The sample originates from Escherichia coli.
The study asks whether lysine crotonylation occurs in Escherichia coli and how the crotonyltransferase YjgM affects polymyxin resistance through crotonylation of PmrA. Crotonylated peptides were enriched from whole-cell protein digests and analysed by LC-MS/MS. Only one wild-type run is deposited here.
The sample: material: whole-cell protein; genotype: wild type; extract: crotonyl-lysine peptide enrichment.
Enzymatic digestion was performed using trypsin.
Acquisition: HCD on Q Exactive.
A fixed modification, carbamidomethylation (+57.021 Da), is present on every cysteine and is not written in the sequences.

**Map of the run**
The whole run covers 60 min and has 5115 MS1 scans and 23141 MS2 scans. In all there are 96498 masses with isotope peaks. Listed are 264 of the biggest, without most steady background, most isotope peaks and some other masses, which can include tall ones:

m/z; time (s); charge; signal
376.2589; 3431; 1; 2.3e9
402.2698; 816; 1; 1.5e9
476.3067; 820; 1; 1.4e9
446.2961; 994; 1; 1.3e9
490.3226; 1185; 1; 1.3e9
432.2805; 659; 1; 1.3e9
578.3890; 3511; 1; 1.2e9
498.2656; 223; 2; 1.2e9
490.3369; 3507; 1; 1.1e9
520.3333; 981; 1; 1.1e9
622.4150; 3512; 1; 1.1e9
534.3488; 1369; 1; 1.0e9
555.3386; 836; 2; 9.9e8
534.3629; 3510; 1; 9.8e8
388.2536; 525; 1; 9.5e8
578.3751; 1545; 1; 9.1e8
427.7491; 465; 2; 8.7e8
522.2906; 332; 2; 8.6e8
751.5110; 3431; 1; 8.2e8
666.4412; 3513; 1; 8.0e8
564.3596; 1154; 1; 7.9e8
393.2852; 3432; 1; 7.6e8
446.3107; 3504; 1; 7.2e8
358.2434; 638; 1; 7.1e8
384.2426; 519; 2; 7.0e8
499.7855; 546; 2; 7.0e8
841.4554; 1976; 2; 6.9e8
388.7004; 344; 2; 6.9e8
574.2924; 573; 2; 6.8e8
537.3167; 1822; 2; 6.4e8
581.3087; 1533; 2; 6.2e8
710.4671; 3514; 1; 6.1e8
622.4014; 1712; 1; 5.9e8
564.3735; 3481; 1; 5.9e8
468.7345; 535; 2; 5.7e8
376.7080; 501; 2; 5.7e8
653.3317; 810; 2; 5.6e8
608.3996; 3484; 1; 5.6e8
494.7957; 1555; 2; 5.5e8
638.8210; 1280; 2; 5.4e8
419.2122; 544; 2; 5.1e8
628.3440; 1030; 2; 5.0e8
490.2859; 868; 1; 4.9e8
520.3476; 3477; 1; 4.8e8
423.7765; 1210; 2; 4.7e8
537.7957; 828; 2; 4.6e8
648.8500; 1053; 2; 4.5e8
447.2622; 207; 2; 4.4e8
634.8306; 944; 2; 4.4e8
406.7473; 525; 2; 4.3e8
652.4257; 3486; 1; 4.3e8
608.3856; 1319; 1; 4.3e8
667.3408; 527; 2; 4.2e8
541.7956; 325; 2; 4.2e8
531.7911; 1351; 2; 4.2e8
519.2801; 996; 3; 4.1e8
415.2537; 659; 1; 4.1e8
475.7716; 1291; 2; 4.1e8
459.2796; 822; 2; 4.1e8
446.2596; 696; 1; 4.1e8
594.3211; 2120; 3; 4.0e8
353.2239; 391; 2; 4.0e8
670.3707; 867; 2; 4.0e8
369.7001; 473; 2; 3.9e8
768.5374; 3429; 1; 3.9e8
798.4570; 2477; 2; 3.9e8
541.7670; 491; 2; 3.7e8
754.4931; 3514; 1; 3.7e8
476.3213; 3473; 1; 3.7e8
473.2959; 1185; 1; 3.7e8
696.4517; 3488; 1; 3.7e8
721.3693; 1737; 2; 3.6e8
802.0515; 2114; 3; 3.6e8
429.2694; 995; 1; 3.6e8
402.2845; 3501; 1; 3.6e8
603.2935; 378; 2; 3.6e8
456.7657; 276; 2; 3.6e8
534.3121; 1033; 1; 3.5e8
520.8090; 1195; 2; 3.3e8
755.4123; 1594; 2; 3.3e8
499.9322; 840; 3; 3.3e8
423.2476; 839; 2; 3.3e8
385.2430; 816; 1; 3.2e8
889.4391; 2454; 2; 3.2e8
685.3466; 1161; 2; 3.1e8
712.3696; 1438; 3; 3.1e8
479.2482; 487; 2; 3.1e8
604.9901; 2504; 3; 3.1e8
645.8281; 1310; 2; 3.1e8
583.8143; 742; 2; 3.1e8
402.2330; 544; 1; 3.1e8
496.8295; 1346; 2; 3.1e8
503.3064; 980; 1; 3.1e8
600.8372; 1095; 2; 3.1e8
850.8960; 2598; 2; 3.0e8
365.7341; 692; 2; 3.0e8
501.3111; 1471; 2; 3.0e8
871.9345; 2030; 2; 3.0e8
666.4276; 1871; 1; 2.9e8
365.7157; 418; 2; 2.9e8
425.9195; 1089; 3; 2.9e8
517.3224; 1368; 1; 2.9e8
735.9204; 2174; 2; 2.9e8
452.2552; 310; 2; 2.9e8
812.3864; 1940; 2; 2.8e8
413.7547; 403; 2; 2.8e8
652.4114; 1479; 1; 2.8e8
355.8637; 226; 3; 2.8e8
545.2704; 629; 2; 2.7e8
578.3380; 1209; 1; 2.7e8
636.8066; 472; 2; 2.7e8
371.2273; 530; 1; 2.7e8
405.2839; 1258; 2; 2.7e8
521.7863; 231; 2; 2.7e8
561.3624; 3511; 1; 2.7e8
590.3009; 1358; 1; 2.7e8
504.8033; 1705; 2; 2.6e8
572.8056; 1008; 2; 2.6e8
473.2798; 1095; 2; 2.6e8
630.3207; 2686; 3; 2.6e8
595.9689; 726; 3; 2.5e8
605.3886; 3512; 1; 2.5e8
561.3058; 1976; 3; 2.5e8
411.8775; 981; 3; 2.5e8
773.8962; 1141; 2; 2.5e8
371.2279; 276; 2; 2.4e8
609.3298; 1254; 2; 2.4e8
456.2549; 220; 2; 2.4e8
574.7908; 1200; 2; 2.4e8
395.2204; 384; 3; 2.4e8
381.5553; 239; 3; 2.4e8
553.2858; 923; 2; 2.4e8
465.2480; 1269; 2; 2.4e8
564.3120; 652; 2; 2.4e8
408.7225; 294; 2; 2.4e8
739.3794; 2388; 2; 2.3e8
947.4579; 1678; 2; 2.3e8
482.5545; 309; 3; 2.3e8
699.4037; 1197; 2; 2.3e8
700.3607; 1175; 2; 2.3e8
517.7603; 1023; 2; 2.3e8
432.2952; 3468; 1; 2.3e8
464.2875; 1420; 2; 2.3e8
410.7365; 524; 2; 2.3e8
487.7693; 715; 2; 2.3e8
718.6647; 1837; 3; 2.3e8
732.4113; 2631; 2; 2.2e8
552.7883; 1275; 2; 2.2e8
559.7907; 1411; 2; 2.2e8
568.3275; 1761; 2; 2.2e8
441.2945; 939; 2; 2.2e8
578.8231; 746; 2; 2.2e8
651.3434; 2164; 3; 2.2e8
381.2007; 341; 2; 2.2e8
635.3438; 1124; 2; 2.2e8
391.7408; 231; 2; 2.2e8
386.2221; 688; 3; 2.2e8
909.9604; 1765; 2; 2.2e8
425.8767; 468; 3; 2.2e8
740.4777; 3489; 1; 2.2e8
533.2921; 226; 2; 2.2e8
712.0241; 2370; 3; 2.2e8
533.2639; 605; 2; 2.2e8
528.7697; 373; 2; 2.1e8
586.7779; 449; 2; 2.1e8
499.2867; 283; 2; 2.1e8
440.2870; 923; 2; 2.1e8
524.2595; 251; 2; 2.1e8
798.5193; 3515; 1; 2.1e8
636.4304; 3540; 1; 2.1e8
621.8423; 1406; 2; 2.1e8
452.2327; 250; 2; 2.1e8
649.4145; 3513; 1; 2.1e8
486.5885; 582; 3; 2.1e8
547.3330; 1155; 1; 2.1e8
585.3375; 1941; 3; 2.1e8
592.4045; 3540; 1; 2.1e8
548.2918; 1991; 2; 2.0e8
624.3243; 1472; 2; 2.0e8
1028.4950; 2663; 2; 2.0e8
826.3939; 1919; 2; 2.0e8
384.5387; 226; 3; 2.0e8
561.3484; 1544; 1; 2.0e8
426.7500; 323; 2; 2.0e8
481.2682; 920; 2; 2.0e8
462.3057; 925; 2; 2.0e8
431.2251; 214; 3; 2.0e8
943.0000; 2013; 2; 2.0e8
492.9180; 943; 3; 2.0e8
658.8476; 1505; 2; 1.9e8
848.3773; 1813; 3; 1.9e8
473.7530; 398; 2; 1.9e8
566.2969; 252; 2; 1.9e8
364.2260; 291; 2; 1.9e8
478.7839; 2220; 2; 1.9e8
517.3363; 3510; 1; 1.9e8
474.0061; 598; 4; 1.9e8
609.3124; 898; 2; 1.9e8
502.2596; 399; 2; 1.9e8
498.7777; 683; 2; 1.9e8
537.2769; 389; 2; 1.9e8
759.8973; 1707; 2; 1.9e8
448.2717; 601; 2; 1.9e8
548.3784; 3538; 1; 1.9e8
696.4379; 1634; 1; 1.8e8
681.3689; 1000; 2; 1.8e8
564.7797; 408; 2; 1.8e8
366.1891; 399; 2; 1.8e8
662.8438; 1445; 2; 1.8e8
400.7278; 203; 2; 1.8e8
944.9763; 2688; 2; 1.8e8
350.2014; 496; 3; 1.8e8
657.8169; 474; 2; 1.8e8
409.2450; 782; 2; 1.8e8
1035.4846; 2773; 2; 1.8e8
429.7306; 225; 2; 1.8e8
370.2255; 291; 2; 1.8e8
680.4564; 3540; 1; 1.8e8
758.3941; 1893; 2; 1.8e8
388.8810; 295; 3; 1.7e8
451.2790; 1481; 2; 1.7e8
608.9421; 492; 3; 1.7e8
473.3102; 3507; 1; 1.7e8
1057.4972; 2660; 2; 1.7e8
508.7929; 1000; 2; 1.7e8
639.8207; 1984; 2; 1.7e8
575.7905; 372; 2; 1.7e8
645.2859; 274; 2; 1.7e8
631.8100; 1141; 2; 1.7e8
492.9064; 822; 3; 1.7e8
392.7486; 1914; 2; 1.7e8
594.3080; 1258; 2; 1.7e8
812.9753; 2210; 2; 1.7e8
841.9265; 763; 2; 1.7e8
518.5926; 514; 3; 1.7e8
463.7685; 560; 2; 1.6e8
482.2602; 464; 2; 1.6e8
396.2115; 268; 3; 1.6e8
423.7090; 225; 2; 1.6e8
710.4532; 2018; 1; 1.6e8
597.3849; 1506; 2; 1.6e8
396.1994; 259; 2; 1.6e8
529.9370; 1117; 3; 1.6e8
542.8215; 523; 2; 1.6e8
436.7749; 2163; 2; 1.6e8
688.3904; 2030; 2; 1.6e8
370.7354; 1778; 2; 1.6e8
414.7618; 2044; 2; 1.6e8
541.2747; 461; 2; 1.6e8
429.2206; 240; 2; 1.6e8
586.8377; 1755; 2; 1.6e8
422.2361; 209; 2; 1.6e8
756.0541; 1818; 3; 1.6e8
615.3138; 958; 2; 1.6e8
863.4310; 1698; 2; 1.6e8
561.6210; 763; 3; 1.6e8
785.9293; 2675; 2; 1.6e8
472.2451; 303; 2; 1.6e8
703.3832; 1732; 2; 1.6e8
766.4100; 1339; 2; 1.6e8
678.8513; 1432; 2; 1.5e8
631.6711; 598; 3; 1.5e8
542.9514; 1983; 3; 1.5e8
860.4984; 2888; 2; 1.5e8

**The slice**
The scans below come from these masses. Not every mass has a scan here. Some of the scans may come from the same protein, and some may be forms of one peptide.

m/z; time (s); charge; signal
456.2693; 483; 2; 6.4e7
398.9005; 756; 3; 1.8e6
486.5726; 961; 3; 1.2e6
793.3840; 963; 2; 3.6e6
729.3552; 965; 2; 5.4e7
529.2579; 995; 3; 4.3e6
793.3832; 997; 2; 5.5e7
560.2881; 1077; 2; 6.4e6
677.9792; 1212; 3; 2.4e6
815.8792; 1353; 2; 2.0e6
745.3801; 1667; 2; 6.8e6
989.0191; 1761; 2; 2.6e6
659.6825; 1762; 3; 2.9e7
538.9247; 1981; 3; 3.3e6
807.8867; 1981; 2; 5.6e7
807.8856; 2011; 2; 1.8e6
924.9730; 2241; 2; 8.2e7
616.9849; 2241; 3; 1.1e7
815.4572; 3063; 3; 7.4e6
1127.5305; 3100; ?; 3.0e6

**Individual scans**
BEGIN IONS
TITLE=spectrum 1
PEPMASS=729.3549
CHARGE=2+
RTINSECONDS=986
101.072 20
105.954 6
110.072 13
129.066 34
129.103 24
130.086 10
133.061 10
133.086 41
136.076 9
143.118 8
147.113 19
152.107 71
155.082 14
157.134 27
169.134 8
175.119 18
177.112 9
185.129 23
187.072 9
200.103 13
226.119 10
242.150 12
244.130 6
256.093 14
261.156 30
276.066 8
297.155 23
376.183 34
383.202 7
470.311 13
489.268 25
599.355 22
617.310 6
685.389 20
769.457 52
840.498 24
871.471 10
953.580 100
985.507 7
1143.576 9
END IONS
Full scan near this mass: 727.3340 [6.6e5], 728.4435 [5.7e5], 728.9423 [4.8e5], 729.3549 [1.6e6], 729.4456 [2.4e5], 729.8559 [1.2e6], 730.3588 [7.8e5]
Assignment: GAADGTNWK(cr)IDNK
Reliability: very high
From: D-galactose/methyl-galactoside binding periplasmic protein MglB (mglB, P0AEE5)
Labelled peaks: 101.072 -> a2, 129.066 -> b2, 129.103 -> y1-H2O, 130.086 -> y1-NH3, 147.113 -> y1, 200.103 -> b3, 244.130 -> y2-NH3, 261.156 -> y2, 376.183 -> y3, 489.268 -> y4, 685.389 -> y5, 871.471 -> y6, 985.507 -> y7, 1143.576 -> y9

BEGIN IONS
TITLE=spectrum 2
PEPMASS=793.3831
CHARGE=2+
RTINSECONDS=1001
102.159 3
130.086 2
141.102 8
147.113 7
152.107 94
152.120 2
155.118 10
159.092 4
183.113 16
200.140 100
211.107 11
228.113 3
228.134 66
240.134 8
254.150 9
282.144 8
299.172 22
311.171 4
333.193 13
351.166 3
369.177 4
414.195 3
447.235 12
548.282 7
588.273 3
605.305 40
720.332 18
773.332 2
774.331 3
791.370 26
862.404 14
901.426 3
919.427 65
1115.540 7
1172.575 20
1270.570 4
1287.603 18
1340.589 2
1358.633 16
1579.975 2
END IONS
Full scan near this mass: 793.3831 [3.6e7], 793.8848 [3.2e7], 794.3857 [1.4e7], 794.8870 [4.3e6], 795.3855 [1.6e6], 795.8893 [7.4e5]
Assignment: NLADGK(cr)GAADGTNWK
Reliability: very high
From: D-galactose/methyl-galactoside binding periplasmic protein MglB (mglB, P0AEE5)
Labelled peaks: 130.086 -> y1-NH3, 147.113 -> y1, 159.092 -> imm. W, 200.140 -> a2, 211.107 -> b2-NH3, 228.134 -> b2, 254.150 -> int(GK(cr)), 282.144 -> b3-NH3, 299.172 -> b3, 311.171 -> int(GK(cr)G), 333.193 -> y2, 369.177 -> int(DGK(cr)), 414.195 -> b4, 447.235 -> y3, 548.282 -> y4, 588.273 -> y5-NH3, 605.305 -> y5, 720.332 -> y6, 791.370 -> y7, 862.404 -> y8, 919.427 -> y9, 1115.540 -> y10, 1172.575 -> y11, 1270.570 -> y12-NH3, 1287.603 -> y12, 1358.633 -> y13

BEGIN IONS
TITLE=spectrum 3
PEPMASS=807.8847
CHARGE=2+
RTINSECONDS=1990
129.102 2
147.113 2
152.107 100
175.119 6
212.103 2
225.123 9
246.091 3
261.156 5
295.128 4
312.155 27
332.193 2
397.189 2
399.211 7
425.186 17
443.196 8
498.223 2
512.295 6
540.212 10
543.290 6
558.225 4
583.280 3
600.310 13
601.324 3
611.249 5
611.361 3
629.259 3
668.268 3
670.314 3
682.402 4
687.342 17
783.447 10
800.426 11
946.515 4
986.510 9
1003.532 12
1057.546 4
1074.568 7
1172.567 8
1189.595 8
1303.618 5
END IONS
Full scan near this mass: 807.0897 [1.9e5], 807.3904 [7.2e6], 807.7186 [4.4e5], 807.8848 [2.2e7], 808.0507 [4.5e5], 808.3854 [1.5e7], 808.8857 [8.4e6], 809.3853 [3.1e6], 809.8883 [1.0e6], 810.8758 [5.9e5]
Assignment: DK(cr)MDAWLSGPNANK
Reliability: very high
From: D-galactose/methyl-galactoside binding periplasmic protein MglB (mglB, P0AEE5)
Labelled peaks: 129.102 -> y1-H2O, 147.113 -> y1, 212.103 -> int(PN), 261.156 -> y2, 295.128 -> b2-NH3, 312.155 -> b2, 332.193 -> y3, 425.186 -> b3-H2O, 443.196 -> b3, 540.212 -> b4-H2O, 543.290 -> y5, 558.225 -> b4, 583.280 -> y6-NH3, 600.310 -> y6, 611.249 -> b5-H2O, 629.259 -> b5, 670.314 -> y7-NH3, 687.342 -> y7, 800.426 -> y8, 986.510 -> y9, 1057.546 -> y10, 1172.567 -> y11, 1303.618 -> y12

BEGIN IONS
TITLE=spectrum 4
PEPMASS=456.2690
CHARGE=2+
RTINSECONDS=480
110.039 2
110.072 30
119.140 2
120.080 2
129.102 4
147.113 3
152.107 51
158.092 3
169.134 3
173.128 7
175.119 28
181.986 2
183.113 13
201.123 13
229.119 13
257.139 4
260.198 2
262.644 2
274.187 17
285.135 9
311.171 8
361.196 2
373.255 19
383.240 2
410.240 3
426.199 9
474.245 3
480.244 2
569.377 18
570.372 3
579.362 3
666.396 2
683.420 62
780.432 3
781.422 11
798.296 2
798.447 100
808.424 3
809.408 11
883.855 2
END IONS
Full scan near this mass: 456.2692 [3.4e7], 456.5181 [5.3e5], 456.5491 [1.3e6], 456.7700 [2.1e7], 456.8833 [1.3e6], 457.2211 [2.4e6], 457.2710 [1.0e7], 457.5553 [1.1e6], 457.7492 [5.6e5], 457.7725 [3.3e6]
Assignment: IDNK(cr)VVR
Reliability: very high
From: D-galactose/methyl-galactoside binding periplasmic protein MglB (mglB, P0AEE5)
Labelled peaks: 158.092 -> y1-NH3, 175.119 -> y1, 201.123 -> a2, 229.119 -> b2, 274.187 -> y2, 311.171 -> int(NK(cr)), 373.255 -> y3, 410.240 -> int(NK(cr)V), 426.199 -> int(DNK(cr)), 569.377 -> y4, 666.396 -> y5-NH3, 683.420 -> y5, 780.432 -> y6-H2O, 781.422 -> y6-NH3, 798.447 -> y6

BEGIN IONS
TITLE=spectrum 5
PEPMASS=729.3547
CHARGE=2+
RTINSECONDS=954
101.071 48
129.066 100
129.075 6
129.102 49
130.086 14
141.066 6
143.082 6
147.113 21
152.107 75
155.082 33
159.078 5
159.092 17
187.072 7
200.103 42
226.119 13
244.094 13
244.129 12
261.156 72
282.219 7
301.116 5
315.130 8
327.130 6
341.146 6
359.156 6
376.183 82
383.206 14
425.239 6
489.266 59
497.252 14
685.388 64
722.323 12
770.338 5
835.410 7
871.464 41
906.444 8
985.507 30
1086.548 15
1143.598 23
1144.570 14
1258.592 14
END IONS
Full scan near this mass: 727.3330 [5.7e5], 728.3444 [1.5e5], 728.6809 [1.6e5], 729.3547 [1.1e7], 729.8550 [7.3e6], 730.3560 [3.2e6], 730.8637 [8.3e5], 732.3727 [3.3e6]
Same precursor as scan 1. The peaks in common include that scan's b3, y1, y2, y3, y4, y5, y6 and y7.
Assignment: GAADGTNWK(cr)IDNK
Reliability: very high
From: D-galactose/methyl-galactoside binding periplasmic protein MglB (mglB, P0AEE5)
Labelled peaks: 101.071 -> a2, 129.066 -> b2, 129.102 -> y1-H2O, 130.086 -> y1-NH3, 141.066 -> int(GT-H2O), 143.082 -> int(AA), 147.113 -> y1, 159.078 -> int(GT), 159.092 -> imm. W, 187.072 -> int(AD), 200.103 -> b3, 244.094 -> int(ADG), 244.129 -> y2-NH3, 261.156 -> y2, 315.130 -> b4, 359.156 -> y3-NH3, 376.183 -> y3, 383.206 -> int(WK(cr)), 425.239 -> int(K(cr)ID), 489.266 -> y4, 497.252 -> int(NWK(cr)), 685.388 -> y5, 871.464 -> y6, 985.507 -> y7, 1086.548 -> y8

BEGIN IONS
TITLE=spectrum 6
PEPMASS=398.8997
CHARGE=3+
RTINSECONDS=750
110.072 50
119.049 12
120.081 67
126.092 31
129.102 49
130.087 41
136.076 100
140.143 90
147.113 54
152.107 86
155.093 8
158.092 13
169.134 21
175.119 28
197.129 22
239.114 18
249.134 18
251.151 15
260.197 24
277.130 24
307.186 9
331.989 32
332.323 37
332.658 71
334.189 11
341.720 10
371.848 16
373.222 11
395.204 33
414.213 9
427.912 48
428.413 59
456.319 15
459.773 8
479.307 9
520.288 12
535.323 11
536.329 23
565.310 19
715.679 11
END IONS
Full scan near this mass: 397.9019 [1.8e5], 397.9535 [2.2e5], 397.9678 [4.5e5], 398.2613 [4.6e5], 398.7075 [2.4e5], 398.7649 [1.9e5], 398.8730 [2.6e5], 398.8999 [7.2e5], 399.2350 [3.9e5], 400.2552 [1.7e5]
Assignment: YLHK(cr)EPVIK
Reliability: high
From: 2,7-anhydro-N-acetylneuraminate hydratase (nanY, P39353)
Labelled peaks: 110.072 -> imm. H, 129.102 -> y1-H2O, 130.087 -> y1-NH3, 136.076 -> imm. Y, 147.113 -> y1, 260.197 -> y2, 414.213 -> b3, 456.319 -> y4, 459.773 -> y7++

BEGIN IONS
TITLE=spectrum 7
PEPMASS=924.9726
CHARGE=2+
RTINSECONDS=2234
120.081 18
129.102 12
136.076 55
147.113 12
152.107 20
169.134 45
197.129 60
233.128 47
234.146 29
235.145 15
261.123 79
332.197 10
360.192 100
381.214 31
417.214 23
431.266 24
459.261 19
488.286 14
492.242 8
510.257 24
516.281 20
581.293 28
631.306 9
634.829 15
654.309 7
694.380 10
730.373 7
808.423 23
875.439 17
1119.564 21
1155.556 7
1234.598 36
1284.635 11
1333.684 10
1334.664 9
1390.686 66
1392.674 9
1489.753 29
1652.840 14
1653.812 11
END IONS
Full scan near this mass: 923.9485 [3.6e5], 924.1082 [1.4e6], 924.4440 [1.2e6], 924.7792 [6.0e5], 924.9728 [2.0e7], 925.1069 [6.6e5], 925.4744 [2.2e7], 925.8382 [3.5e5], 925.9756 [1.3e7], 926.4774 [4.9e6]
Assignment: VPYVGVDK(cr)DNLAEFSK
Reliability: very high
From: D-galactose/methyl-galactoside binding periplasmic protein MglB (mglB, P0AEE5)
Labelled peaks: 120.081 -> imm. F, 129.102 -> y1-H2O, 136.076 -> imm. Y, 147.113 -> y1, 169.134 -> a2, 197.129 -> b2, 233.128 -> int(PY-CO), 234.146 -> y2, 261.123 -> int(PY), 332.197 -> a3, 360.192 -> b3, 381.214 -> y3, 417.214 -> int(PYVG), 431.266 -> a4, 459.261 -> b4, 488.286 -> a5, 492.242 -> y4-H2O, 510.257 -> y4, 516.281 -> b5, 581.293 -> y5, 631.306 -> int(PYVGVD), 634.829 -> b11++, 694.380 -> y6, 730.373 -> b7, 808.423 -> y7, 875.439 -> y15++, 1119.564 -> y9, 1234.598 -> y10, 1390.686 -> y12, 1489.753 -> y13

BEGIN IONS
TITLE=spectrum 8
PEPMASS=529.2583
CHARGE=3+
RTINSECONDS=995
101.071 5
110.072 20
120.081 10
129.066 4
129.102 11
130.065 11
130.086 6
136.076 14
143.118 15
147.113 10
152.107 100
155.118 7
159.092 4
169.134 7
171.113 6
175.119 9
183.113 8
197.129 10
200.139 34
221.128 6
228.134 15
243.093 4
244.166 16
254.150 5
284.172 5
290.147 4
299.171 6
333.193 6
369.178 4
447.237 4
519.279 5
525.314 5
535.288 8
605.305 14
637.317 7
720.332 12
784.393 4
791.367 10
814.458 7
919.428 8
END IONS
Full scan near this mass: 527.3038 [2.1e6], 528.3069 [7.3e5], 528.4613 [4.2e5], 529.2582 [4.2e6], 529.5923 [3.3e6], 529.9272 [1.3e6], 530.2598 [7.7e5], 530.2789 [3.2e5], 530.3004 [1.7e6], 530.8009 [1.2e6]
Same neutral mass as scan 2, in a different charge state and at about the same time. The peaks in common include that scan's b3, y1, y2, y3, y5, y6, y7 and y9.
Assignment: NLADGK(cr)GAADGTNWK
Reliability: very high
From: D-galactose/methyl-galactoside binding periplasmic protein MglB (mglB, P0AEE5)
Labelled peaks: 129.102 -> y1-H2O, 130.086 -> y1-NH3, 147.113 -> y1, 159.092 -> imm. W, 200.139 -> a2, 228.134 -> b2, 299.171 -> b3, 333.193 -> y2, 369.178 -> int(DGK(cr)), 447.237 -> y3, 605.305 -> y5, 720.332 -> y6, 791.367 -> y7, 919.428 -> y9

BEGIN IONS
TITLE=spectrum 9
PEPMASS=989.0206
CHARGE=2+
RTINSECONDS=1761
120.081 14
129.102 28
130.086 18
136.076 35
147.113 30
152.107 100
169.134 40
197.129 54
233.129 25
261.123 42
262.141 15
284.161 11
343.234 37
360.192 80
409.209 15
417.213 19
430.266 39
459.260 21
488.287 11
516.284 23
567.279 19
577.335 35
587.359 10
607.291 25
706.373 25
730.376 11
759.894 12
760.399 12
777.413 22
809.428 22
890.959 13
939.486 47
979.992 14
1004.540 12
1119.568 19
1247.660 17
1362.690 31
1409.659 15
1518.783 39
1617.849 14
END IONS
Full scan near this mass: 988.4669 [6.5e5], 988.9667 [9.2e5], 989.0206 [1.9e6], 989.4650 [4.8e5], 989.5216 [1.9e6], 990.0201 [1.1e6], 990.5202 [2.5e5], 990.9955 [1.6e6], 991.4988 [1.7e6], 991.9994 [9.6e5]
Compared with scan 7, this peptide measures about 128.10 Da heavier. Recurring here: that scan's b2, b3, b4, b5, b7 and y1. Shifted by that mass, divided by the ion's charge: scan 7's y9 to 1247.660 (y10 here), y10 to 1362.690 (y11 here), y12 to 1518.783 (y13 here), y13 to 1617.849 (y14 here), y15++ to 939.486 (y16++ here).
Assignment: VPYVGVDKDNLAEFSK(cr)K
Reliability: very high
From: D-galactose/methyl-galactoside binding periplasmic protein MglB (mglB, P0AEE5)
Labelled peaks: 120.081 -> imm. F, 129.102 -> y1-H2O, 130.086 -> y1-NH3, 136.076 -> imm. Y, 147.113 -> y1, 169.134 -> a2, 197.129 -> b2, 233.129 -> int(PY-CO), 261.123 -> int(PY), 284.161 -> int(SK(cr)), 343.234 -> y2, 360.192 -> b3, 417.213 -> int(PYVG), 430.266 -> y3, 459.260 -> b4, 488.287 -> a5, 516.284 -> b5, 577.335 -> y4, 706.373 -> y5, 730.376 -> b7, 759.894 -> y13++, 760.399 -> y13++ 13C, 777.413 -> y6, 809.428 -> y14++, 890.959 -> y15++, 939.486 -> y16++, 1004.540 -> y8, 1119.568 -> y9, 1247.660 -> y10, 1362.690 -> y11, 1518.783 -> y13, 1617.849 -> y14

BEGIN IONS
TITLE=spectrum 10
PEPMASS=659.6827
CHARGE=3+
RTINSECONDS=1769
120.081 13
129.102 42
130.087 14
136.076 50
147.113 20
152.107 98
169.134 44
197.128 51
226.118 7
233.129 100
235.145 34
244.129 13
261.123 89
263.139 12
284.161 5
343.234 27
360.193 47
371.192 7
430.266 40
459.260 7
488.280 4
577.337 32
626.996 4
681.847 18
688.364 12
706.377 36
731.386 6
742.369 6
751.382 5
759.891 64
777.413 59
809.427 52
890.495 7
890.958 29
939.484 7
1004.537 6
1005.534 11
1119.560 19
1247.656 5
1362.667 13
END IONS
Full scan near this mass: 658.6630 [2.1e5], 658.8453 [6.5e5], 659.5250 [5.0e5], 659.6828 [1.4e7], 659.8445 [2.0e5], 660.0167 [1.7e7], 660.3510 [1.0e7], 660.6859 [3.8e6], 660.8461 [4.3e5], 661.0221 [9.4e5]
Same neutral mass as scan 9, at another charge and at about the same time. Shared peaks include that scan's y6, y8, y9, y10, y13++, y14++, y15++ and y16++.
Assignment: VPYVGVDKDNLAEFSK(cr)K
Reliability: very high
From: D-galactose/methyl-galactoside binding periplasmic protein MglB (mglB, P0AEE5)
Labelled peaks: 120.081 -> imm. F, 129.102 -> y1-H2O, 130.087 -> y1-NH3, 136.076 -> imm. Y, 147.113 -> y1, 169.134 -> a2, 197.128 -> b2, 233.129 -> int(PY-CO), 235.145 -> int(YV-CO), 244.129 -> int(DK), 261.123 -> int(PY), 263.139 -> int(YV), 284.161 -> int(SK(cr)), 343.234 -> y2, 360.193 -> b3, 371.192 -> int(VGVD), 430.266 -> y3, 459.260 -> b4, 577.337 -> y4, 681.847 -> y11++, 688.364 -> y5-H2O, 706.377 -> y5, 731.386 -> y12++, 751.382 -> y13-NH3++, 759.891 -> y13++, 777.413 -> y6, 809.427 -> y14++, 890.495 -> y7, 890.958 -> y15++, 939.484 -> y16++, 1004.537 -> y8, 1119.560 -> y9, 1247.656 -> y10

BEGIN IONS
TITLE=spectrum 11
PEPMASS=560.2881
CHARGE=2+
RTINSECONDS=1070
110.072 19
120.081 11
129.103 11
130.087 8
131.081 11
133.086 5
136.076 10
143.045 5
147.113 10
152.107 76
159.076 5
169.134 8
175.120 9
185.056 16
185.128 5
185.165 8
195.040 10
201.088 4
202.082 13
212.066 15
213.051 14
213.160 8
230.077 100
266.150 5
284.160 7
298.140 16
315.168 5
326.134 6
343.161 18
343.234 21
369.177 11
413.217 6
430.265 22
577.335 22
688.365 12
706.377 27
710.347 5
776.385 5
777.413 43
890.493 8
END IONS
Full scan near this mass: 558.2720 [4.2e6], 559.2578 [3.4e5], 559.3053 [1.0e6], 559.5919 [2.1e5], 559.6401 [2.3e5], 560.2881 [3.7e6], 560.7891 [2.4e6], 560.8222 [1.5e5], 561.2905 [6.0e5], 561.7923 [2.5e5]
Relative to scan 10, the neutral mass is about 857.46 Da lighter. Shared peaks include scan 10's y1, y2, y3, y4, y5, y6 and y7.
Assignment: DNLAEFSK(cr)K
Reliability: very high
From: D-galactose/methyl-galactoside binding periplasmic protein MglB (mglB, P0AEE5)
Labelled peaks: 120.081 -> imm. F, 129.103 -> y1-H2O, 130.087 -> y1-NH3, 147.113 -> y1, 185.128 -> int(LA), 201.088 -> int(AE), 202.082 -> a2, 212.066 -> b2-H2O, 213.051 -> b2-NH3, 230.077 -> b2, 266.150 -> int(SK(cr)-H2O), 284.160 -> int(SK(cr)), 315.168 -> a3, 326.134 -> b3-NH3, 343.161 -> b3, 343.234 -> y2, 430.265 -> y3, 577.335 -> y4, 688.365 -> y5-H2O, 706.377 -> y5, 777.413 -> y6, 890.493 -> y7

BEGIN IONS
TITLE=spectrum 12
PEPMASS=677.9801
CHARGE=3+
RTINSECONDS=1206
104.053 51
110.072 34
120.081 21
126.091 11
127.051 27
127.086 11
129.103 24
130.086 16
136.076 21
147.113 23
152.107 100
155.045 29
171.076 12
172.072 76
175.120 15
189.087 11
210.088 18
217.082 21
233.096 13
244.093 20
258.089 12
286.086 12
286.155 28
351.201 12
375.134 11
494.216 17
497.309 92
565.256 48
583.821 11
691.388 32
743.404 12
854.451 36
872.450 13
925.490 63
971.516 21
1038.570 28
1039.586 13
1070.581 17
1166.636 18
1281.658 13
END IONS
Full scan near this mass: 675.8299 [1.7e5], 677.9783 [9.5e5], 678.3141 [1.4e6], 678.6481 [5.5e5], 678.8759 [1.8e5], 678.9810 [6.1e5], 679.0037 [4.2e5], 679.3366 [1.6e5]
Assignment: GNMTSEMDGAIAYGHPGK(cr)K
Reliability: very high
From: 2,7-anhydro-N-acetylneuraminate hydratase (nanY, P39353)
Labelled peaks: 104.053 -> imm. M, 110.072 -> imm. H, 129.103 -> y1-H2O, 130.086 -> y1-NH3, 136.076 -> imm. Y, 147.113 -> y1, 155.045 -> b2-NH3, 171.076 -> int(TS-H2O), 172.072 -> b2, 189.087 -> int(TS), 217.082 -> int(SE), 233.096 -> int(MT), 244.093 -> int(DGA), 286.086 -> b3-NH3, 351.201 -> int(PGK(cr)), 375.134 -> int(MDGA), 497.309 -> y4, 583.821 -> y11++, 691.388 -> y6, 854.451 -> y7, 925.490 -> y8, 1038.570 -> y9, 1166.636 -> y11, 1281.658 -> y12

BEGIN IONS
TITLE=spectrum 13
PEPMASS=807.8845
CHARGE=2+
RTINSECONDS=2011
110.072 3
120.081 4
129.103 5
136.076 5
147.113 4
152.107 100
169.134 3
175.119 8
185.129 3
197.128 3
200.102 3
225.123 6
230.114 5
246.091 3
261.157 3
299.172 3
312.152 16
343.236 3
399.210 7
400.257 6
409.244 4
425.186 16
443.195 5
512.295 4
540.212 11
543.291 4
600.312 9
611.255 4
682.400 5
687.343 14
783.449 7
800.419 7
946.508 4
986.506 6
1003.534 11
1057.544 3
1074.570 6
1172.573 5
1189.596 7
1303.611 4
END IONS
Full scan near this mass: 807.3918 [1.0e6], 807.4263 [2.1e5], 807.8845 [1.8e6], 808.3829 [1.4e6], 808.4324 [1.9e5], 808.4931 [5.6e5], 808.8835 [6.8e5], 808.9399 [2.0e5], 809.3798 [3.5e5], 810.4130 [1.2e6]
Same precursor as scan 3 and at about the same time. Shared peaks include that scan's y5, y6, y7, y8, y9, y10, y11 and y12.
Assignment: DK(cr)MDAWLSGPNANK
Reliability: very high
From: D-galactose/methyl-galactoside binding periplasmic protein MglB (mglB, P0AEE5)
Labelled peaks: 129.103 -> y1-H2O, 147.113 -> y1, 261.157 -> y2, 312.152 -> b2, 425.186 -> b3-H2O, 443.195 -> b3, 540.212 -> b4-H2O, 543.291 -> y5, 600.312 -> y6, 611.255 -> b5-H2O, 687.343 -> y7, 800.419 -> y8, 986.506 -> y9, 1057.544 -> y10, 1172.573 -> y11, 1303.611 -> y12

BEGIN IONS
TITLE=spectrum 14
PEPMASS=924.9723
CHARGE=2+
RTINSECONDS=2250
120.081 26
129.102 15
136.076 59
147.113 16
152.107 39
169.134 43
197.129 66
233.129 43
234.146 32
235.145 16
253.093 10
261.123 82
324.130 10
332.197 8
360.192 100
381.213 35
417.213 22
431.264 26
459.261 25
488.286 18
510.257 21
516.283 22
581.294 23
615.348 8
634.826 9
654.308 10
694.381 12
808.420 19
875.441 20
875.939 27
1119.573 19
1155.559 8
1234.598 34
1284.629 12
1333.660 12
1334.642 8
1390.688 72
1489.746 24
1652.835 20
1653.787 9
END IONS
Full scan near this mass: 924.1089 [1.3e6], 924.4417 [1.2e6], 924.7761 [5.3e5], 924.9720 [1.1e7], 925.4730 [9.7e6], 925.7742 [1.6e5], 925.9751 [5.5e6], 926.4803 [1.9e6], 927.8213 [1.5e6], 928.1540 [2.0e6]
The same precursor as scan 7 and at about the same time. The peaks in common include that scan's y5, y6, y7, y9, y10, y12, y13 and y15++.
Assignment: VPYVGVDK(cr)DNLAEFSK
Reliability: very high
From: D-galactose/methyl-galactoside binding periplasmic protein MglB (mglB, P0AEE5)
Labelled peaks: 120.081 -> imm. F, 129.102 -> y1-H2O, 136.076 -> imm. Y, 147.113 -> y1, 169.134 -> a2, 197.129 -> b2, 233.129 -> int(PY-CO), 234.146 -> y2, 261.123 -> int(PY), 332.197 -> a3, 360.192 -> b3, 381.213 -> y3, 417.213 -> int(PYVG), 431.264 -> a4, 459.261 -> b4, 488.286 -> a5, 510.257 -> y4, 516.283 -> b5, 581.294 -> y5, 615.348 -> b6, 634.826 -> b11++, 694.381 -> y6, 808.420 -> y7, 875.441 -> y15++, 875.939 -> y15++ 13C, 1119.573 -> y9, 1155.559 -> b10, 1234.598 -> y10, 1333.660 -> y11, 1390.688 -> y12, 1489.746 -> y13, 1652.835 -> y14

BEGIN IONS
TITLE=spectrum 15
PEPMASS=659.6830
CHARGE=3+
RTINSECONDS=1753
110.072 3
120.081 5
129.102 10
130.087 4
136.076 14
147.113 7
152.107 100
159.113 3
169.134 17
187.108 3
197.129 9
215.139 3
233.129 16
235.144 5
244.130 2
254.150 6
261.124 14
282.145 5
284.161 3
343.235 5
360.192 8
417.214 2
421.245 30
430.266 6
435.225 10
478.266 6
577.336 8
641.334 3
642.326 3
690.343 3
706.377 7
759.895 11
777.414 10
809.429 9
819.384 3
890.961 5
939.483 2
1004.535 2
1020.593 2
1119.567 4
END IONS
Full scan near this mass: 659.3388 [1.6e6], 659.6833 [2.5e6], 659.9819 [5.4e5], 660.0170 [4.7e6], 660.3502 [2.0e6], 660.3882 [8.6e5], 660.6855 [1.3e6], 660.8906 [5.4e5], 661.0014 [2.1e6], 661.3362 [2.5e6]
Same neutral mass as scan 9, at another charge and at about the same time. Recurring here: that scan's y5, y6, y8, y9, y13++, y14++, y15++ and y16++.
Assignment: VPYVGVDKDNLAEFSK(cr)K
Reliability: very high
From: D-galactose/methyl-galactoside binding periplasmic protein MglB (mglB, P0AEE5)
Labelled peaks: 120.081 -> imm. F, 129.102 -> y1-H2O, 130.087 -> y1-NH3, 136.076 -> imm. Y, 147.113 -> y1, 169.134 -> a2, 197.129 -> b2, 343.235 -> y2, 360.192 -> b3, 417.214 -> int(PYVG), 430.266 -> y3, 577.336 -> y4, 706.377 -> y5, 759.895 -> y13++, 777.414 -> y6, 809.429 -> y14++, 890.961 -> y15++, 939.483 -> y16++, 1004.535 -> y8, 1119.567 -> y9

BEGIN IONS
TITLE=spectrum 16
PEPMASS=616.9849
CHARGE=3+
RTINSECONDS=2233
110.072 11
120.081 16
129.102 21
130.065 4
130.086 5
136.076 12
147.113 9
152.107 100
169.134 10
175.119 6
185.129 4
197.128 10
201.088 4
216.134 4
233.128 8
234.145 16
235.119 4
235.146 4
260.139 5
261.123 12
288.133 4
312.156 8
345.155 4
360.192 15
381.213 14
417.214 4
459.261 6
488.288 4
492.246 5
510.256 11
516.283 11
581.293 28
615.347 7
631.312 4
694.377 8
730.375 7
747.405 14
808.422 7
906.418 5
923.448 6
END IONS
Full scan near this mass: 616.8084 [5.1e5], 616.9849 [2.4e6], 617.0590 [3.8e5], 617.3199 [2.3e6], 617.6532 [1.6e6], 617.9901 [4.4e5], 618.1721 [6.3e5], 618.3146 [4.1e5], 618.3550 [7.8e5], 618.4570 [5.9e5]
The same neutral mass as scan 7, in a different charge state and at about the same time. Recurring here: that scan's b7, y1, y2, y3, y4, y5, y6 and y7.
Assignment: VPYVGVDK(cr)DNLAEFSK
Reliability: very high
From: D-galactose/methyl-galactoside binding periplasmic protein MglB (mglB, P0AEE5)
Labelled peaks: 120.081 -> imm. F, 129.102 -> y1-H2O, 130.086 -> y1-NH3, 136.076 -> imm. Y, 147.113 -> y1, 169.134 -> a2, 185.129 -> int(LA), 197.128 -> b2, 201.088 -> int(AE), 216.134 -> y2-H2O, 233.128 -> int(PY-CO), 234.145 -> y2, 261.123 -> int(PY), 312.156 -> int(DK(cr)), 360.192 -> b3, 381.213 -> y3, 417.214 -> int(PYVG), 459.261 -> b4, 488.288 -> a5, 492.246 -> y4-H2O, 510.256 -> y4, 516.283 -> b5, 581.293 -> y5, 615.347 -> b6, 631.312 -> int(PYVGVD), 694.377 -> y6, 730.375 -> b7, 808.422 -> y7, 906.418 -> y8-NH3, 923.448 -> y8

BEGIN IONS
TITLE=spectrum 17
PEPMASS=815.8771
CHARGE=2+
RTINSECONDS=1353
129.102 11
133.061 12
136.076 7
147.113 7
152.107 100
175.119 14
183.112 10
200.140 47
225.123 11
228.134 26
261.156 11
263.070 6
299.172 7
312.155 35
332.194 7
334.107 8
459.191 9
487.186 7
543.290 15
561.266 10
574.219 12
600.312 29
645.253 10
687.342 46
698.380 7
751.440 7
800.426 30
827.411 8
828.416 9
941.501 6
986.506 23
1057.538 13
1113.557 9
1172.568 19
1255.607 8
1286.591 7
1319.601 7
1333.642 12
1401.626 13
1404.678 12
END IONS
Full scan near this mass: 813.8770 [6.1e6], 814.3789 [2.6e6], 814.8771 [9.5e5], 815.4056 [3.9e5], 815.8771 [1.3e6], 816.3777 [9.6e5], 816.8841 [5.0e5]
Relative to scan 3, the neutral mass is about 15.98 Da heavier. Shared peaks include scan 3's y3, y5, y6, y7, y8, y9, y10 and y11. Shifted by that mass: that scan's b3 to 459.191, b4 to 574.219, b5 to 645.253, y12 to 1319.601.
Assignment: DK(cr)M(ox)DAWLSGPNANK
Reliability: very high
From: D-galactose/methyl-galactoside binding periplasmic protein MglB (mglB, P0AEE5)
Labelled peaks: 129.102 -> y1-H2O, 147.113 -> y1, 261.156 -> y2, 263.070 -> int(M(ox)D), 312.155 -> b2, 332.194 -> y3, 334.107 -> int(M(ox)DA), 459.191 -> b3, 543.290 -> y5, 574.219 -> b4, 600.312 -> y6, 645.253 -> b5, 687.342 -> y7, 800.426 -> y8, 986.506 -> y9, 1057.538 -> y10, 1172.568 -> y11, 1255.607 -> y12-CH4SO, 1319.601 -> y12

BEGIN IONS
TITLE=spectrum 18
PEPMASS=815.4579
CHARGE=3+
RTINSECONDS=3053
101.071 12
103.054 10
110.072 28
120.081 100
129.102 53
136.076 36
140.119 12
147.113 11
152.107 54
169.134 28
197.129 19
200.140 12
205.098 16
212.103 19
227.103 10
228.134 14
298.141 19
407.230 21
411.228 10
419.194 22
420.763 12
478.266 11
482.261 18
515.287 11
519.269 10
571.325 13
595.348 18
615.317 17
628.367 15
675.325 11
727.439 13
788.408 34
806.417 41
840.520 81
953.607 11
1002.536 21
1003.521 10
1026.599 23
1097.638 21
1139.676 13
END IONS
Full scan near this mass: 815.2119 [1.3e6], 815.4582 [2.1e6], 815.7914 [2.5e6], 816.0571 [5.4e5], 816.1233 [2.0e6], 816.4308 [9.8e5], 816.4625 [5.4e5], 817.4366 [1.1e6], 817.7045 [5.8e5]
Assignment: AHNK(cr)SSIPVFGVDALPEALALVK
Reliability: high
From: D-galactose/methyl-galactoside binding periplasmic protein MglB (mglB, P0AEE5)
Labelled peaks: 110.072 -> imm. H, 120.081 -> imm. F, 129.102 -> y1-H2O, 147.113 -> y1, 169.134 -> int(PV-CO), 197.129 -> int(PV), 205.098 -> int(FG), 227.103 -> int(PE), 298.141 -> int(PEA), 411.228 -> int(ALPE), 419.194 -> int(FGVD), 420.763 -> y8++, 482.261 -> int(PEALA), 519.269 -> b4, 595.348 -> int(PEALAL), 615.317 -> int(PVFGVD), 675.325 -> b6-H2O, 788.408 -> b7-H2O, 806.417 -> b7, 840.520 -> y8, 953.607 -> y9, 1002.536 -> b9, 1139.676 -> y11

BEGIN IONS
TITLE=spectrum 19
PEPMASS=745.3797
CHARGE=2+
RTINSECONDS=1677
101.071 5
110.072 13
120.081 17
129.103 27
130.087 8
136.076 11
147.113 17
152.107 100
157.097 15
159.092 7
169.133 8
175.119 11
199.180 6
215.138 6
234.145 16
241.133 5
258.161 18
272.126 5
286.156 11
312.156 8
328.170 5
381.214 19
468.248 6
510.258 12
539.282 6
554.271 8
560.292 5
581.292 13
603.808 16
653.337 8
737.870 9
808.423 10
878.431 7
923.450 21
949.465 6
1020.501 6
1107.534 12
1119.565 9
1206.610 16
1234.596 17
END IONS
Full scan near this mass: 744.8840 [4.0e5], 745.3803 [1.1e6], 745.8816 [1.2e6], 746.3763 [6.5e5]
Against scan 14, the neutral mass is about 359.19 Da lighter. The peaks in common include scan 14's y1, y2, y3, y4, y5, y7, y9 and y10. Shifted by that mass: that scan's b5 to 157.097 (b2 here).
Assignment: VGVDK(cr)DNLAEFSK
Reliability: high
From: D-galactose/methyl-galactoside binding periplasmic protein MglB (mglB, P0AEE5)
Labelled peaks: 120.081 -> imm. F, 129.103 -> a2, 130.087 -> y1-NH3, 147.113 -> y1, 157.097 -> b2, 234.145 -> y2, 272.126 -> int(GVD), 381.214 -> y3, 468.248 -> int(GVDK(cr)), 510.258 -> y4, 539.282 -> int(K(cr)DNL), 560.292 -> y9++, 581.292 -> y5, 808.423 -> y7, 923.450 -> y8, 1119.565 -> y9, 1234.596 -> y10

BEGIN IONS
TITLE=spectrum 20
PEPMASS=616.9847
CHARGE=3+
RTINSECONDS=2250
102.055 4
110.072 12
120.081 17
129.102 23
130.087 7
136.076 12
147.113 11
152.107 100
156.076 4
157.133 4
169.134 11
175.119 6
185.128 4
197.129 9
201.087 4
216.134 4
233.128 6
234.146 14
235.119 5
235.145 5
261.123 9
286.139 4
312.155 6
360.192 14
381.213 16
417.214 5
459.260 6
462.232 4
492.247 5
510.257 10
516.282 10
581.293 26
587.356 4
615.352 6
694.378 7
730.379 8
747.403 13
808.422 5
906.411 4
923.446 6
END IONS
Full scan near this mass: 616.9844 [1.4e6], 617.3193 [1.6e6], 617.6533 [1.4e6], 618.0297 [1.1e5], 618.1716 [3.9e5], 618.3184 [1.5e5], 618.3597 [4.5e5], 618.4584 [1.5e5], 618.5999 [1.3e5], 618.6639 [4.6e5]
Same precursor as scan 16 and at about the same time. The peaks in common include scan 16's y1, y2, y3, y4, y5, y6, y7 and y8.
Assignment: VPYVGVDK(cr)DNLAEFSK
Reliability: very high
From: D-galactose/methyl-galactoside binding periplasmic protein MglB (mglB, P0AEE5)
Labelled peaks: 102.055 -> imm. E, 120.081 -> imm. F, 129.102 -> y1-H2O, 130.087 -> y1-NH3, 136.076 -> imm. Y, 147.113 -> y1, 157.133 -> int(LA-CO), 169.134 -> a2, 185.128 -> int(LA), 197.129 -> b2, 201.087 -> int(AE), 216.134 -> y2-H2O, 233.128 -> int(PY-CO), 234.146 -> y2, 261.123 -> int(PY), 312.155 -> int(DK(cr)), 360.192 -> b3, 381.213 -> y3, 417.214 -> int(PYVG), 459.260 -> b4, 462.232 -> y8++, 492.247 -> y4-H2O, 510.257 -> y4, 516.282 -> b5, 581.293 -> y5, 587.356 -> a6, 615.352 -> b6, 694.378 -> y6, 730.379 -> b7, 808.422 -> y7, 923.446 -> y8

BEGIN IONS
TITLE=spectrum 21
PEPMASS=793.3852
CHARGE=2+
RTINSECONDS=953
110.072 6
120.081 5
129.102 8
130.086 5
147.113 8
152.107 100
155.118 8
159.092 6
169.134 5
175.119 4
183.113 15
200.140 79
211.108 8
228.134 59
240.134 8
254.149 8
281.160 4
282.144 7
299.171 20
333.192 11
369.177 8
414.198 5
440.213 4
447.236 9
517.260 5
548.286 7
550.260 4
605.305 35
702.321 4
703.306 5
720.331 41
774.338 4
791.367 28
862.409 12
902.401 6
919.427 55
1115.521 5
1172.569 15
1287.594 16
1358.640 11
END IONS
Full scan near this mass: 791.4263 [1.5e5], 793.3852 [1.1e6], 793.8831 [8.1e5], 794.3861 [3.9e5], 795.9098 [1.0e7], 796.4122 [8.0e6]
Same neutral mass as scan 8, at another charge. Shared peaks include scan 8's b3, y1, y2, y3, y5, y6, y7 and y9.
Assignment: NLADGK(cr)GAADGTNWK
Reliability: very high
From: D-galactose/methyl-galactoside binding periplasmic protein MglB (mglB, P0AEE5)
Labelled peaks: 129.102 -> y1-H2O, 130.086 -> y1-NH3, 147.113 -> y1, 159.092 -> imm. W, 200.140 -> a2, 211.108 -> b2-NH3, 228.134 -> b2, 254.149 -> int(GK(cr)), 281.160 -> b3-H2O, 282.144 -> b3-NH3, 299.171 -> b3, 333.192 -> y2, 369.177 -> int(DGK(cr)), 414.198 -> b4, 440.213 -> int(ADGK(cr)), 447.236 -> y3, 548.286 -> y4, 605.305 -> y5, 702.321 -> y6-H2O, 703.306 -> y6-NH3, 720.331 -> y6, 774.338 -> y7-NH3, 791.367 -> y7, 862.409 -> y8, 902.401 -> y9-NH3, 919.427 -> y9, 1172.569 -> y11, 1287.594 -> y12, 1358.640 -> y13

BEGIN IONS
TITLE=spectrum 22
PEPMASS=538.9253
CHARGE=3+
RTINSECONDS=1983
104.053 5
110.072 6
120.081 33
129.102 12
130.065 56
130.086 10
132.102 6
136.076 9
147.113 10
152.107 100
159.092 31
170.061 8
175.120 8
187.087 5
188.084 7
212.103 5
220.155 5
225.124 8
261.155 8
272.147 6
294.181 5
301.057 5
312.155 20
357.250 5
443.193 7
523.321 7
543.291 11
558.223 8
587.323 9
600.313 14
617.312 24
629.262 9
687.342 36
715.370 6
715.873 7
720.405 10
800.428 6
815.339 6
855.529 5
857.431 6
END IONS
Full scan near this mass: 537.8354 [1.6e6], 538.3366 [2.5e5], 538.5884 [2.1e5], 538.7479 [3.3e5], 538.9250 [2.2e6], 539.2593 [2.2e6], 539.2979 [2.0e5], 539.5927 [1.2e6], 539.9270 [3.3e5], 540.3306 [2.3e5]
Same neutral mass as scan 13, in a different charge state and at about the same time. The peaks in common include that scan's b2, b3, y1, y2, y5, y6, y7 and y8.
Assignment: DK(cr)MDAWLSGPNANK
Reliability: very high
From: D-galactose/methyl-galactoside binding periplasmic protein MglB (mglB, P0AEE5)
Labelled peaks: 104.053 -> imm. M, 129.102 -> y1-H2O, 130.086 -> y1-NH3, 147.113 -> y1, 159.092 -> imm. W, 261.155 -> y2, 272.147 -> y5++, 312.155 -> b2, 443.193 -> b3, 543.291 -> y5, 558.223 -> b4, 600.313 -> y6, 629.262 -> b5, 687.342 -> y7, 800.428 -> y8, 815.339 -> b6

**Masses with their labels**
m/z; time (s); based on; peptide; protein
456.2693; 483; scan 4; IDNK(cr)VVR; mglB
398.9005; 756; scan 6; YLHK(cr)EPVIK; nanY
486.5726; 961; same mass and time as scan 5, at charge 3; GAADGTNWK(cr)IDNK; mglB
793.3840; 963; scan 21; NLADGK(cr)GAADGTNWK; mglB
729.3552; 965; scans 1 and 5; GAADGTNWK(cr)IDNK; mglB
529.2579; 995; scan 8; NLADGK(cr)GAADGTNWK; mglB
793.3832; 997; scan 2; NLADGK(cr)GAADGTNWK; mglB
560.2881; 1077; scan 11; DNLAEFSK(cr)K; mglB
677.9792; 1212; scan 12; GNMTSEMDGAIAYGHPGK(cr)K; nanY
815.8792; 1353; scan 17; DK(cr)M(ox)DAWLSGPNANK; mglB
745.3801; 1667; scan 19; VGVDK(cr)DNLAEFSK; mglB
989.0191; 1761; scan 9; VPYVGVDKDNLAEFSK(cr)K; mglB
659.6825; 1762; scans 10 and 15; VPYVGVDKDNLAEFSK(cr)K; mglB
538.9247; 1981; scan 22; DK(cr)MDAWLSGPNANK; mglB
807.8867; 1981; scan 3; DK(cr)MDAWLSGPNANK; mglB
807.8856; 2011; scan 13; DK(cr)MDAWLSGPNANK; mglB
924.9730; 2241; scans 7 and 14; VPYVGVDK(cr)DNLAEFSK; mglB
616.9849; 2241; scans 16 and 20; VPYVGVDK(cr)DNLAEFSK; mglB
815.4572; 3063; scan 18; AHNK(cr)SSIPVFGVDALPEALALVK; mglB
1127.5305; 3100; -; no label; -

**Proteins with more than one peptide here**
- Scans 1, 2, 3, 4, 5, 7, 8, 9, 10, 11, 13, 14, 15, 16, 17, 18, 19, 20, 21 and 22: 9 peptides of D-galactose/methyl-galactoside binding periplasmic protein MglB (mglB, P0AEE5). These scans cover residues 213-226, 247-269 and 294-332 of its 332 residues.
- Scans 6 and 12: 2 peptides of 2,7-anhydro-N-acetylneuraminate hydratase (nanY, P39353). These scans cover residues 71-79 and 284-302 of its 372 residues.